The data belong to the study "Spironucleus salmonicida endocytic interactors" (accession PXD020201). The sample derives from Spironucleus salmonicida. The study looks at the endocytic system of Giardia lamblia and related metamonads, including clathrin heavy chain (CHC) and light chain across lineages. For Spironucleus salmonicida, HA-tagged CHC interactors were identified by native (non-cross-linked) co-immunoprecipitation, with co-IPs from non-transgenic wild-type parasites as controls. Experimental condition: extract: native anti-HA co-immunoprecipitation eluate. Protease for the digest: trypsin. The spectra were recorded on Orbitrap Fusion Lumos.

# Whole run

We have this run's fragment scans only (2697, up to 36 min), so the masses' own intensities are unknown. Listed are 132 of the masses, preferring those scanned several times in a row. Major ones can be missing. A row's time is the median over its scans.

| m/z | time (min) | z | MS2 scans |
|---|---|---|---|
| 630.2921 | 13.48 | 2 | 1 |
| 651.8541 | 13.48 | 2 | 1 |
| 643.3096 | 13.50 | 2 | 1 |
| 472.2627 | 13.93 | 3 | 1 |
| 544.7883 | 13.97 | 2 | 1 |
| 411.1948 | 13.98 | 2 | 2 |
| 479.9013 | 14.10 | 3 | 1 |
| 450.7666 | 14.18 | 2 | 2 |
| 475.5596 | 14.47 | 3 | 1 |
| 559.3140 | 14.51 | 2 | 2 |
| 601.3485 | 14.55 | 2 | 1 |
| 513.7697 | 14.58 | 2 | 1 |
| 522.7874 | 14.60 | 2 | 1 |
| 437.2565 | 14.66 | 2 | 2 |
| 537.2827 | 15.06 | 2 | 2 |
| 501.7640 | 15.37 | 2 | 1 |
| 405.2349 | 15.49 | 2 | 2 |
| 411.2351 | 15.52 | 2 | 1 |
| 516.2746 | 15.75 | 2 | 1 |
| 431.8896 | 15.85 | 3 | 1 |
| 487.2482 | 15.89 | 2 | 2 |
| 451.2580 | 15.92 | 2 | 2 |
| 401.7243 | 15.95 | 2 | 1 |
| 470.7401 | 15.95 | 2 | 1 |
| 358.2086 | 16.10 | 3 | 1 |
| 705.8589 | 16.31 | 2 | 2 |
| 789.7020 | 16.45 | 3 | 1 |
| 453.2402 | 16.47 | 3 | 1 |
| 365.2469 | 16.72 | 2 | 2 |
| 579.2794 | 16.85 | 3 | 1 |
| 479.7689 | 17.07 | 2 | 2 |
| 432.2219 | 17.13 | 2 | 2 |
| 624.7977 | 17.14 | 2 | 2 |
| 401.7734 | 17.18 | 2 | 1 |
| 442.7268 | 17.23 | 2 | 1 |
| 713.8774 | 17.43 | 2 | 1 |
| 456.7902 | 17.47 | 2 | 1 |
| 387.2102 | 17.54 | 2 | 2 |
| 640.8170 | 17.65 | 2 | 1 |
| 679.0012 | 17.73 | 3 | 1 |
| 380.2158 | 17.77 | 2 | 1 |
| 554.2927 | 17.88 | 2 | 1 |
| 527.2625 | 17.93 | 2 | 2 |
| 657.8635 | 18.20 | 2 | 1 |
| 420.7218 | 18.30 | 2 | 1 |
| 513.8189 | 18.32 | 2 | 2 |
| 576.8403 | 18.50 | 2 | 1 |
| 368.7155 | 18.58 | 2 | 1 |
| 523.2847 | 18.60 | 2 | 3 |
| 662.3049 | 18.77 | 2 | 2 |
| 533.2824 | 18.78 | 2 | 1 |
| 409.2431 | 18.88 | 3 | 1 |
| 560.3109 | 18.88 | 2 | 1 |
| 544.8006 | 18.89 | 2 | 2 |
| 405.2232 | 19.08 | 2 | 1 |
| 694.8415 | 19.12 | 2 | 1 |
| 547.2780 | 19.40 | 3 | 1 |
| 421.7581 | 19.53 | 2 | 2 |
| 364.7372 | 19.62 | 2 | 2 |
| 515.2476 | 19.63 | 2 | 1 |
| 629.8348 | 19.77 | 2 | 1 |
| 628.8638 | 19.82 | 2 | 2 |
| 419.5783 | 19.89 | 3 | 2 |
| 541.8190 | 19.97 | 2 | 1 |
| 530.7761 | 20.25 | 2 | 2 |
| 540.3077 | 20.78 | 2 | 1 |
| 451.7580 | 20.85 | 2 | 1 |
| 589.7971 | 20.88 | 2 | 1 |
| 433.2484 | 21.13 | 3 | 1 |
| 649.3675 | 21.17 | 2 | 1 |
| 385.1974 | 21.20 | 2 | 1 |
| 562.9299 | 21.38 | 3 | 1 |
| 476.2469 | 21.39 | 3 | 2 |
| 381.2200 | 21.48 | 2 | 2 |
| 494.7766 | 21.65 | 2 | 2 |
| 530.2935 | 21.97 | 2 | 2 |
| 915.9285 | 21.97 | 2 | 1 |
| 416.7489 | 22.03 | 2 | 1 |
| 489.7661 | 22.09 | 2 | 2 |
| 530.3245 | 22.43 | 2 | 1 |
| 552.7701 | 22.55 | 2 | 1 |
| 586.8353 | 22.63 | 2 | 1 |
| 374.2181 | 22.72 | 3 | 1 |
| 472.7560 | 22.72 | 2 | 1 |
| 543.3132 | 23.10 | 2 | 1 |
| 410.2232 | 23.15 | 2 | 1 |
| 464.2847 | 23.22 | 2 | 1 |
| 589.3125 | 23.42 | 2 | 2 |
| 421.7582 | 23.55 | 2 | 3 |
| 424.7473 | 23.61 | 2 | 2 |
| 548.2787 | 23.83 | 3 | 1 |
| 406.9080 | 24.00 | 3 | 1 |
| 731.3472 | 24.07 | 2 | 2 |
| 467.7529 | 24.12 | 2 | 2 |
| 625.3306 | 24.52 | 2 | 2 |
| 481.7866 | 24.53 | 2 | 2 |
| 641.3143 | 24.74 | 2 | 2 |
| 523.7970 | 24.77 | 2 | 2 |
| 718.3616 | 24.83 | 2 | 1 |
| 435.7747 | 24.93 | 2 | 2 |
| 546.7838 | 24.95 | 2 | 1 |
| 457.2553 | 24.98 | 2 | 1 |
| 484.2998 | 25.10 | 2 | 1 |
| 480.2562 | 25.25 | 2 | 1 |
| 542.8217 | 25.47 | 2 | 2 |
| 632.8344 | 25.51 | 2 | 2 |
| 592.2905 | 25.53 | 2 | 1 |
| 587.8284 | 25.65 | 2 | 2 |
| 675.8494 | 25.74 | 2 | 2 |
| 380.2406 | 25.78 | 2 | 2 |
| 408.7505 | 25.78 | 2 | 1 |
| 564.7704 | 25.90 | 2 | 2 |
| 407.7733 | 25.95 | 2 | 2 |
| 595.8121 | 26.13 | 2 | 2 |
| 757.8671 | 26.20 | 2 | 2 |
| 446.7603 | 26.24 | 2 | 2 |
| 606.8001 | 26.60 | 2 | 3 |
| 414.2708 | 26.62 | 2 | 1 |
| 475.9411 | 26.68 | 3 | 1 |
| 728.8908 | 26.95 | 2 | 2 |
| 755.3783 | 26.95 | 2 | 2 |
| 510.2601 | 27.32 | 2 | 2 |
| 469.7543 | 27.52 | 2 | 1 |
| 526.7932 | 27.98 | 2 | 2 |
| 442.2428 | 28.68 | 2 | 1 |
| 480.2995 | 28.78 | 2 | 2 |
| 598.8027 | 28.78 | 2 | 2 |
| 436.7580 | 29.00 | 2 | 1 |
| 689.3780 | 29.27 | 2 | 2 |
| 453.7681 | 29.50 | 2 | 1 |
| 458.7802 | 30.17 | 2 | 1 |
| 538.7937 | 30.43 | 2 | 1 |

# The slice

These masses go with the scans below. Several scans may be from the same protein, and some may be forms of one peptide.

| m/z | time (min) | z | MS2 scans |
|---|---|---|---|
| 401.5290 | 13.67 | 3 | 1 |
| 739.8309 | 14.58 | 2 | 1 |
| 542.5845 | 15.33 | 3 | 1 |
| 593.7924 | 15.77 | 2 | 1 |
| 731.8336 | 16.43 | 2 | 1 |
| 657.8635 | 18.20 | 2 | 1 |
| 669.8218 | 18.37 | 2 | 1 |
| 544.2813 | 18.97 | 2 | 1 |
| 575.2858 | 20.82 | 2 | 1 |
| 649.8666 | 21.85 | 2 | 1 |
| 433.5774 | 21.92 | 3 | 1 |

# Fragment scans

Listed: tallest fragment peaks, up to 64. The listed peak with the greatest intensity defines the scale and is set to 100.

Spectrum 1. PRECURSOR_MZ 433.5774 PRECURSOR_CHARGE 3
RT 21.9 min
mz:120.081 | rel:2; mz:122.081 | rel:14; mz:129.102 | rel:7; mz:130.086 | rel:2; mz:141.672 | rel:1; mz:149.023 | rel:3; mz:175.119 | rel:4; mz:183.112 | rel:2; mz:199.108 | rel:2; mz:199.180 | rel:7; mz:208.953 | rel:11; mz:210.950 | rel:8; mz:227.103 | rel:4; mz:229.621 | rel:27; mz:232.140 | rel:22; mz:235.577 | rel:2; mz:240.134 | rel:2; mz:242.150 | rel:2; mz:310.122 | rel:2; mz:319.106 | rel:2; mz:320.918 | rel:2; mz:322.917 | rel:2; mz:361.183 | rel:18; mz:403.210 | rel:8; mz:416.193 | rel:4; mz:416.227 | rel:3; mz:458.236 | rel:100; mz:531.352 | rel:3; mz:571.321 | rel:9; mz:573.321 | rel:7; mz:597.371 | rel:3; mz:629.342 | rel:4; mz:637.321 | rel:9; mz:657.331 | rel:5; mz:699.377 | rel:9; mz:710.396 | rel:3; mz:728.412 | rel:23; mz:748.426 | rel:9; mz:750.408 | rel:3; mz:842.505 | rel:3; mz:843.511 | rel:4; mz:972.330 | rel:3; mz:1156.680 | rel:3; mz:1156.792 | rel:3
Best hit: VKQLMGALPEGR, fairly confident
Protein: Uncharacterized protein (SS50377_11905, V6LUQ4)
Annotated peaks: y(4)+ 458.236, y(4)++ 229.621, b(7)+ 728.412, y(2)+ 232.140, y(3)+ 361.183, y(7)+ 699.377, y(5)+ 571.321, y(1)+ 175.119, internal PE 227.103, b(7)-H2O+ 710.396, internal PE-CO 199.108, internal QL 242.150

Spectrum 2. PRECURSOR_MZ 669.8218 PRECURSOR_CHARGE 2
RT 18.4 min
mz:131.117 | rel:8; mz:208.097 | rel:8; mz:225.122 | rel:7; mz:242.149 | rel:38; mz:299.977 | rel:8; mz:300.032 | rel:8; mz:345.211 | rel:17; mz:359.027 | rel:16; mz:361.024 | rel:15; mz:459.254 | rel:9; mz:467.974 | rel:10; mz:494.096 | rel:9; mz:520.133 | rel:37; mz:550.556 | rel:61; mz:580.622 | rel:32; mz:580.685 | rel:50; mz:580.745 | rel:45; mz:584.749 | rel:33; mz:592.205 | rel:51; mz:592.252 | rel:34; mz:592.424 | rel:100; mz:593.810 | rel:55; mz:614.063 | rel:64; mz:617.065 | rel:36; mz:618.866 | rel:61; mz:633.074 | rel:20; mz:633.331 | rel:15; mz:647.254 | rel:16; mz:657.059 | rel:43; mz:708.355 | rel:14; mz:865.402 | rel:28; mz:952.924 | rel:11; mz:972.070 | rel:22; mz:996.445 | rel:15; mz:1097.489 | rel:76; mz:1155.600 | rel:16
Best hit: LQTMYQDNPTK, confident
Protein: Uncharacterized protein (SS50377_12940, V6LRU9)
Annotated peaks: y(9)+ 1097.489, b(2)+ 242.149, y(7)+ 865.402, y(3)+ 345.211, y(8)+ 996.445, y(4)+ 459.254, b(2)-NH3+ 225.122

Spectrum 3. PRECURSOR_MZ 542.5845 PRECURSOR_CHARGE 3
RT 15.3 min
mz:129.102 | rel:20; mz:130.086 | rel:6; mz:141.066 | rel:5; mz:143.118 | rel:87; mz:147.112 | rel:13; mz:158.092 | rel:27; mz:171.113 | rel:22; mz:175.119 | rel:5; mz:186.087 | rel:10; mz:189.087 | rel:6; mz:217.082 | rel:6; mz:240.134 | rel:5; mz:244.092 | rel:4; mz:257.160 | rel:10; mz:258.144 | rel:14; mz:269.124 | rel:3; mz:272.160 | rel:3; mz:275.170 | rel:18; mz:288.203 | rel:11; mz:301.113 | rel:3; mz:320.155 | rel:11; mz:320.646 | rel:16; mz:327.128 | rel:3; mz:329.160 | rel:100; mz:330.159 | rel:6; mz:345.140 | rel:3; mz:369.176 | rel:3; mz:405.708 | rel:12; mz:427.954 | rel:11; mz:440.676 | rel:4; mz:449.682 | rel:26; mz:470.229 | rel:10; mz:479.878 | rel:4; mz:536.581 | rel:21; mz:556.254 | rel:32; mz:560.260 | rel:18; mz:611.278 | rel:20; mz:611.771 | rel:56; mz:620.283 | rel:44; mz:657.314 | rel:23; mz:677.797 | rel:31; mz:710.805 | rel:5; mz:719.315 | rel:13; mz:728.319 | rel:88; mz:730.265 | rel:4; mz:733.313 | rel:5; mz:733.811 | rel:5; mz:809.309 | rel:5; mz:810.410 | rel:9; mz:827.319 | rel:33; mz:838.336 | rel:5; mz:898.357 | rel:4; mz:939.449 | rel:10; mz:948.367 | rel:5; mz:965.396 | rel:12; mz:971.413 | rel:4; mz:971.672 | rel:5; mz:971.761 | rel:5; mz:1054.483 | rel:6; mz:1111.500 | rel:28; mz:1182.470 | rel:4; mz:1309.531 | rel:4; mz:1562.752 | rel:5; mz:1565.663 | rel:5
Best hit: GLTDQGDEYRSEQK, confident
Protein: Uncharacterized protein (SS50377_11905, V6LUQ4)
Annotated peaks: y(12)++ 728.319, a(2)+ 143.118, b(11)++ 611.771, y(10)++ 620.283, y(9)++ 556.254, y(11)++ 677.797, y(9)+ 1111.500, internal QG-CO 158.092, b(2)+ 171.113, p-H2O+++ 536.581, y(1)-H2O+ 129.102, y(10)-H2O++ 611.278, y(2)+ 275.170, y(2)-NH3+ 258.144, y(1)+ 147.112, y(12)-H2O++ 719.315, y(6)++ 405.708, y(7)+ 939.449, y(2)-H2O+ 257.160, internal QG 186.087, y(7)++ 470.229, y(6)+ 810.410, y(1)-NH3+ 130.086, internal TD 217.082, y(8)+ 1054.483, internal TD-CO 189.087, internal DQ 244.092, b(4)-H2O+ 369.176, b(3)+ 272.160, internal TDQ 345.140, internal TDQ-H2O 327.128, internal DQG 301.113

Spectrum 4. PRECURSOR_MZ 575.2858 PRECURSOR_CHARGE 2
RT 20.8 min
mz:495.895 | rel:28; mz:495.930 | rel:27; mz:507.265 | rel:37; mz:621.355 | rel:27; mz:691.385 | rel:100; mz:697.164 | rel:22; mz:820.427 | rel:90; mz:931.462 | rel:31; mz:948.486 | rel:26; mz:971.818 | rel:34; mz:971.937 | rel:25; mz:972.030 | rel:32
Best hit: NSQEAIFNAR, fairly confident
Protein: Uncharacterized protein (SS50377_12940, V6LRU9)
Annotated peaks: y(6)+ 691.385, y(7)+ 820.427, y(4)+ 507.265, y(8)-NH3+ 931.462, y(8)+ 948.486

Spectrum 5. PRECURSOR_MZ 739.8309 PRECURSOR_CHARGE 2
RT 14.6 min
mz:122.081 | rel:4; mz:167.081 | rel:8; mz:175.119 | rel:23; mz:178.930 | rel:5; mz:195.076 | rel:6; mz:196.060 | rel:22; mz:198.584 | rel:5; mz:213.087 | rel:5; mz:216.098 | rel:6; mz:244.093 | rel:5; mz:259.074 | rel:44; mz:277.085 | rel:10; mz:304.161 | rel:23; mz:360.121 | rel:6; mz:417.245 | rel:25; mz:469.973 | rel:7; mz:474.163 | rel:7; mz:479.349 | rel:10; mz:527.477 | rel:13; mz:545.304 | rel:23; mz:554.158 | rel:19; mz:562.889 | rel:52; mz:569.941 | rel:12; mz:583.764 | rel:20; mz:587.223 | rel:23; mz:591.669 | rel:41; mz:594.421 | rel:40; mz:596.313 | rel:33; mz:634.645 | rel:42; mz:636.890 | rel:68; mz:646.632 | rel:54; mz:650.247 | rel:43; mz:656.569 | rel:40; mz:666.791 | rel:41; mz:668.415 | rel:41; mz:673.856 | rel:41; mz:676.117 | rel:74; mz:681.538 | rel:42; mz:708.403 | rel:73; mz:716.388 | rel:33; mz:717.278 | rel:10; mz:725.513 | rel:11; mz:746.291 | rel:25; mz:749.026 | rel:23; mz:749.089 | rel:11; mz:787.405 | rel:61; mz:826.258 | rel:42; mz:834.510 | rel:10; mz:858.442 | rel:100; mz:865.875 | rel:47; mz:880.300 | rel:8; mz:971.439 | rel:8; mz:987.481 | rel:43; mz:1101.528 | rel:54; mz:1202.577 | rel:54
Best hit: EM[+15.9949]TNEANQQLER, confident
Protein: Uncharacterized protein (SS50377_12940, V6LRU9)
Annotated peaks: y(7)+ 858.442, y(6)+ 787.405, y(10)+ 1202.577, y(9)+ 1101.528, b(2)-H2O+ 259.074, y(8)+ 987.481, y(11)-NH3++ 666.791, y(3)+ 417.245, y(1)+ 175.119, y(4)+ 545.304, y(2)+ 304.161, b(2)+ 277.085, b(4)-H2O+ 474.163, b(3)-H2O+ 360.121, b(2)-CH4SO+ 213.087

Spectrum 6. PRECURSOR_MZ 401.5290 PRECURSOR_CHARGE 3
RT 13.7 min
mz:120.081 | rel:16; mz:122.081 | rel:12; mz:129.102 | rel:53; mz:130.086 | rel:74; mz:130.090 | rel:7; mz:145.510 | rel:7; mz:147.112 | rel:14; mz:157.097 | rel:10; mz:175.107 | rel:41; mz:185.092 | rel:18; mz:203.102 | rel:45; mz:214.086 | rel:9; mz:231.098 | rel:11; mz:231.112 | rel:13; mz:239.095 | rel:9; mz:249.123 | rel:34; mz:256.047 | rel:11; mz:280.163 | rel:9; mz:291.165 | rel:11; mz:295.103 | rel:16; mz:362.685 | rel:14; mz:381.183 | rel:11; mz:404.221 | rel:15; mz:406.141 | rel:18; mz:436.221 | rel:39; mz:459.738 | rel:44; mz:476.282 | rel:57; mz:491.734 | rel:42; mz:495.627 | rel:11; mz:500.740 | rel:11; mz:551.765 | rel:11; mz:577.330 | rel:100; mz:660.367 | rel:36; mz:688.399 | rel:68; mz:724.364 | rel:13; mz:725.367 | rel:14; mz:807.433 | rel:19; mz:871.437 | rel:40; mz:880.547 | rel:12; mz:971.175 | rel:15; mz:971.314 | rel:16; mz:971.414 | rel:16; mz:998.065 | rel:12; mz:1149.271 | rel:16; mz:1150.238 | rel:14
Best hit: TTEFM[+15.9949]TGKGSK, confident
Protein: Uncharacterized protein (SS50377_11905, V6LUQ4)
Annotated peaks: y(6)+ 577.330, y(1)-NH3+ 130.086, y(5)+ 476.282, y(1)-H2O+ 129.102, b(2)+ 203.102, y(9)-H2O++ 491.734, a(2)+ 175.107, y(8)+ 871.437, y(8)++ 436.221, y(7)-CH4SO+ 660.367, y(8)-CH4SO+ 807.433, b(2)-H2O+ 185.092, imm. F 120.081, y(8)-CH4SO++ 404.221, y(1)+ 147.112, y(7)++ 362.685, y(7)+ 724.364, internal TE 231.098, y(3)+ 291.165, y(9)++ 500.740, y(6)-H2O++ 280.163

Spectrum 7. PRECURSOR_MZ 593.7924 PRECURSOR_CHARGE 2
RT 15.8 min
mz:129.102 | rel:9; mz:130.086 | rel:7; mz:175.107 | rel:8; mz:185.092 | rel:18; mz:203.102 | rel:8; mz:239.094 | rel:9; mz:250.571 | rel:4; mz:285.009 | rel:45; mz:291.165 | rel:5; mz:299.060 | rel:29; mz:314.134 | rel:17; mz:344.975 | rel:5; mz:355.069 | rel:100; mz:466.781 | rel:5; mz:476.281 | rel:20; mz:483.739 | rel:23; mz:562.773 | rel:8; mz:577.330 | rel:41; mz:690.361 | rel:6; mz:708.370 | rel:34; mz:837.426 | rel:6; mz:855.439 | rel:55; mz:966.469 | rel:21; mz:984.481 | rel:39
Relative to scan 6, this peptide measures about 15.99 Da lighter. The peaks in common include scan 6's b(2)+, y(3)+, y(5)+ and y(6)+. Moved by the same mass: that scan's y(7)+ to 708.370, y(8)+ to 855.439.
Best hit: TTEFMTGKGSK, confident
Protein: Uncharacterized protein (SS50377_11905, V6LUQ4)
Annotated peaks: y(8)+ 855.439, y(6)+ 577.330, y(9)+ 984.481, y(7)+ 708.370, y(9)-H2O++ 483.739, y(9)-H2O+ 966.469, y(5)+ 476.281, b(2)-H2O+ 185.092, b(3)-H2O+ 314.134, y(1)-H2O+ 129.102, a(2)+ 175.107, b(2)+ 203.102, y(1)-NH3+ 130.086, y(8)-H2O+ 837.426, y(7)-H2O+ 690.361, y(3)+ 291.165

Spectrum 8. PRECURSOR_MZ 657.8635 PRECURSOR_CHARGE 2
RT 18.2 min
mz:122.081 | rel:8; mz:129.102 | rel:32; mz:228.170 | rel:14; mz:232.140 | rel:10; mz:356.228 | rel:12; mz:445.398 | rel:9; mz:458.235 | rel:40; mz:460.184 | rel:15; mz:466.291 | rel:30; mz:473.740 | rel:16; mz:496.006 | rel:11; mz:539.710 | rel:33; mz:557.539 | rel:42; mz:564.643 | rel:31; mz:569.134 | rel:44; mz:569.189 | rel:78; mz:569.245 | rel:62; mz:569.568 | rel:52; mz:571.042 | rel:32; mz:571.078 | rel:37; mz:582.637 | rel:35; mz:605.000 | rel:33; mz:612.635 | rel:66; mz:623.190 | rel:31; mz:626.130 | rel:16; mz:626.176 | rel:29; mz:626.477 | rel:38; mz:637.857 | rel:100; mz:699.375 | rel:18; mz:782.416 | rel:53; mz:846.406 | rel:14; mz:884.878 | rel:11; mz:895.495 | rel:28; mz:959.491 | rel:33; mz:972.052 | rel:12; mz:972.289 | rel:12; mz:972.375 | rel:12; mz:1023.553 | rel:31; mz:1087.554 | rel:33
Against scan 1, this peptide measures about 16.00 Da heavier. Shared peaks include scan 1's y(2)+, y(4)+ and y(7)+.
Best hit: VKQLM[+15.9949]GALPEGR, fairly confident
Protein: Uncharacterized protein (SS50377_11905, V6LUQ4)
Annotated peaks: y(8)-CH4SO+ 782.416, y(4)+ 458.235, y(9)+ 959.491, y(10)+ 1087.554, y(10)-CH4SO+ 1023.553, y(9)-CH4SO+ 895.495, y(7)+ 699.375, y(8)+ 846.406, b(2)+ 228.170, b(3)+ 356.228, y(2)+ 232.140

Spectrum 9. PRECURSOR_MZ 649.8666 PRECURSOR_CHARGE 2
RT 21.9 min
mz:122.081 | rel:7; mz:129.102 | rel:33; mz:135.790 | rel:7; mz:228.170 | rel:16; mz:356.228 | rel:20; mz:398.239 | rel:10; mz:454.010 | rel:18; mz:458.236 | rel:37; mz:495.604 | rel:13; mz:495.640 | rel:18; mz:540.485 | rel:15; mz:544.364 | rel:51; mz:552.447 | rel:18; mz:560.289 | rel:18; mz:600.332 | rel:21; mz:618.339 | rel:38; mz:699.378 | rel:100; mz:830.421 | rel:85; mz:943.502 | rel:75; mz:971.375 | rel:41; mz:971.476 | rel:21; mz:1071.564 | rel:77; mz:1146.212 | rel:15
Compared with scan 8, the neutral mass is about 15.99 Da lighter. The peaks in common include scan 8's b(2)+, b(3)+, y(4)+ and y(7)+. Moved by the same mass: scan 8's y(8)+ to 830.421, y(9)+ to 943.502, y(10)+ to 1071.564.
Best hit: VKQLMGALPEGR, confident
Protein: Uncharacterized protein (SS50377_11905, V6LUQ4)
Annotated peaks: y(7)+ 699.378, y(8)+ 830.421, y(10)+ 1071.564, y(9)+ 943.502, y(4)+ 458.236, y(11)++ 600.332, b(3)+ 356.228, b(2)+ 228.170

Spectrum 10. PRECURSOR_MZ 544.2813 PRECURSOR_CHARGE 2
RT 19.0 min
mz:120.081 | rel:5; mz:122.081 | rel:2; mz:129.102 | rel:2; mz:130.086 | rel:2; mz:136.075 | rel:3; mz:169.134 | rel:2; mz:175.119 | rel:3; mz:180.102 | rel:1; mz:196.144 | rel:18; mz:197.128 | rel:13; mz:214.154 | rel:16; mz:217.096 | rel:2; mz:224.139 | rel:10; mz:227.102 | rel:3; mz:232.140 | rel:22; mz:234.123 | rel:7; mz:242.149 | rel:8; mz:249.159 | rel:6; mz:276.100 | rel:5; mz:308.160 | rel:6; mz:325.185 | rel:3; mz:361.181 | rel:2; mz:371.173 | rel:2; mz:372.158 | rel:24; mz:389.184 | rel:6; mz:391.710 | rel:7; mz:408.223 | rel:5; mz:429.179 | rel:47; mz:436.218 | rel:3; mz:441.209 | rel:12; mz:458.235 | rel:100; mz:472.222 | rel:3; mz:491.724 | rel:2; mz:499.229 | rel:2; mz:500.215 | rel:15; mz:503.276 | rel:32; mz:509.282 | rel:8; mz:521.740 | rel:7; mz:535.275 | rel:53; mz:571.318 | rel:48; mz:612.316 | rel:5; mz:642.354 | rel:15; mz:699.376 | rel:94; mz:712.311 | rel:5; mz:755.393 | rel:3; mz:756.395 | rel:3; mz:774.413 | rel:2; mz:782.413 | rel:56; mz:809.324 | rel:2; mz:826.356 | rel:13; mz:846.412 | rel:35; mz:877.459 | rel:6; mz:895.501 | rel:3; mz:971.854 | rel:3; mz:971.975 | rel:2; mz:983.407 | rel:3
Against scan 8, the neutral mass is about 227.16 Da lighter. The peaks in common include scan 8's y(2)+, y(4)+, y(7)+ and y(8)+.
Best hit: QLM[+15.9949]GALPEGR, confident
Protein: Uncharacterized protein (SS50377_11905, V6LUQ4)
Annotated peaks: y(4)+ 458.235, y(7)+ 699.376, y(8)-CH4SO+ 782.413, p-H2O++ 535.275, y(5)+ 571.318, b(4)-NH3+ 429.179, y(8)+ 846.412, b(3)-NH3+ 372.158, y(2)+ 232.140, a(2)+ 214.154, b(5)-NH3+ 500.215, y(6)+ 642.354, y(4)-NH3+ 441.209, b(2)-H2O+ 224.139, b(2)+ 242.149, b(3)+ 389.184, b(6)-H2O+ 612.316, internal M[+15.9949]GA 276.100, y(1)+ 175.119, internal PE 227.102, y(9)-CH4SO+ 895.501, b(3)-CH4SO+ 325.185, y(3)+ 361.181, b(3)-H2O+ 371.173, b(5)-H2O+ 499.229

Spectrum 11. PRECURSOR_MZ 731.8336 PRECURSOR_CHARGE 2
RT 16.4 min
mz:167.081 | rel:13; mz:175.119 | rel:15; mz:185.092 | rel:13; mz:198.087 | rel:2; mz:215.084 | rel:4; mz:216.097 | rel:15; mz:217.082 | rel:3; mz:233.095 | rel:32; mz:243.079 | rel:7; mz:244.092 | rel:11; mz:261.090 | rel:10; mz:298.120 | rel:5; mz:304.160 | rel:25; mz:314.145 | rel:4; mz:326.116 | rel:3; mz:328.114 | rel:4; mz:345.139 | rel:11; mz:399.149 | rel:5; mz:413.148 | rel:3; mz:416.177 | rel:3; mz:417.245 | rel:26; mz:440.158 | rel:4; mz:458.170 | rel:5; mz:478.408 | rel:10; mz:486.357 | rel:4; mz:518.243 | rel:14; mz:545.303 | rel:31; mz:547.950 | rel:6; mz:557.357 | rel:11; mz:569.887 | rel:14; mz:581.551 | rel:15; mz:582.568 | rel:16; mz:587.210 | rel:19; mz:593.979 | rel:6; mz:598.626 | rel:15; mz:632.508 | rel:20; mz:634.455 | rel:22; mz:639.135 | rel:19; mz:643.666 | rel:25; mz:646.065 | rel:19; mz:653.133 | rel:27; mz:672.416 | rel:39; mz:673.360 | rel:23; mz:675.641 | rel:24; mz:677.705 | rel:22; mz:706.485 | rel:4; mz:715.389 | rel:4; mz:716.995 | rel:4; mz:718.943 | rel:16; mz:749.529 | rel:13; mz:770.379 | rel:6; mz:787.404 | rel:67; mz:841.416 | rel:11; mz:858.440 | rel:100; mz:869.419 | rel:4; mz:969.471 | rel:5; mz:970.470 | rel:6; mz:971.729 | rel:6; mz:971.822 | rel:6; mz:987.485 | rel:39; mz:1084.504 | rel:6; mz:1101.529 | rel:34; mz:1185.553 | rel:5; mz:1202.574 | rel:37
Against scan 5, this peptide measures about 15.99 Da lighter. Shared peaks include that scan's y(2)+, y(3)+, y(4)+, y(6)+, y(7)+, y(8)+, y(9)+ and y(10)+. Shifted by that mass: that scan's b(2)+ to 261.090.
Best hit: EMTNEANQQLER, confident
Protein: Uncharacterized protein (SS50377_12940, V6LRU9)
Annotated peaks: y(7)+ 858.440, y(6)+ 787.404, y(8)+ 987.485, y(10)+ 1202.574, y(9)+ 1101.529, a(2)+ 233.095, y(4)+ 545.303, y(3)+ 417.245, y(2)+ 304.160, y(5)+ 673.360, b(5)-H2O+ 587.210, y(1)+ 175.119, internal TN 216.097, internal TNE 345.139, internal NE 244.092, y(7)-NH3+ 841.416, b(2)+ 261.090, b(2)-H2O+ 243.079, y(8)-H2O+ iso1 970.470, y(9)-NH3+ 1084.504, y(6)-NH3+ 770.379, y(8)-H2O+ 969.471, y(10)-NH3+ 1185.553, b(4)-H2O+ 458.170, internal ANQ 314.145, internal TNEA 416.177, internal TN-H2O 198.087

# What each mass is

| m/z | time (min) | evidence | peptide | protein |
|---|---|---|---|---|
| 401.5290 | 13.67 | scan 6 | TTEFM[+15.9949]TGKGSK | Uncharacterized protein (V6LUQ4) |
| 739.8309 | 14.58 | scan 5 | EM[+15.9949]TNEANQQLER | Uncharacterized protein (V6LRU9) |
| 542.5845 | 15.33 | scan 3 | GLTDQGDEYRSEQK | Uncharacterized protein (V6LUQ4) |
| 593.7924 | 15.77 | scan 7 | TTEFMTGKGSK | Uncharacterized protein (V6LUQ4) |
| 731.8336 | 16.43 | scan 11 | EMTNEANQQLER | Uncharacterized protein (V6LRU9) |
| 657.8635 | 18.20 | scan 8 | VKQLM[+15.9949]GALPEGR | Uncharacterized protein (V6LUQ4) |
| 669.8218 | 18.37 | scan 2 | LQTMYQDNPTK | Uncharacterized protein (V6LRU9) |
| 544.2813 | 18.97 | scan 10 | QLM[+15.9949]GALPEGR | Uncharacterized protein (V6LUQ4) |
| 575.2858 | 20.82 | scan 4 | NSQEAIFNAR | Uncharacterized protein (V6LRU9) |
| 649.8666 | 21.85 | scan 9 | VKQLMGALPEGR | Uncharacterized protein (V6LUQ4) |
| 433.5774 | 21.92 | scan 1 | VKQLMGALPEGR | Uncharacterized protein (V6LUQ4) |

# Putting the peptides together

- Scans 1, 3, 6, 7, 8, 9 and 10: 4 peptides of Uncharacterized protein (SS50377_11905, V6LUQ4). These scans cover residues 230-243, 264-274 and 278-289 of its 337 residues.
- Scans 2, 4, 5 and 11: 3 peptides of Uncharacterized protein (SS50377_12940, V6LRU9). These scans cover residues 266-275 and 441-463 of its 824 residues.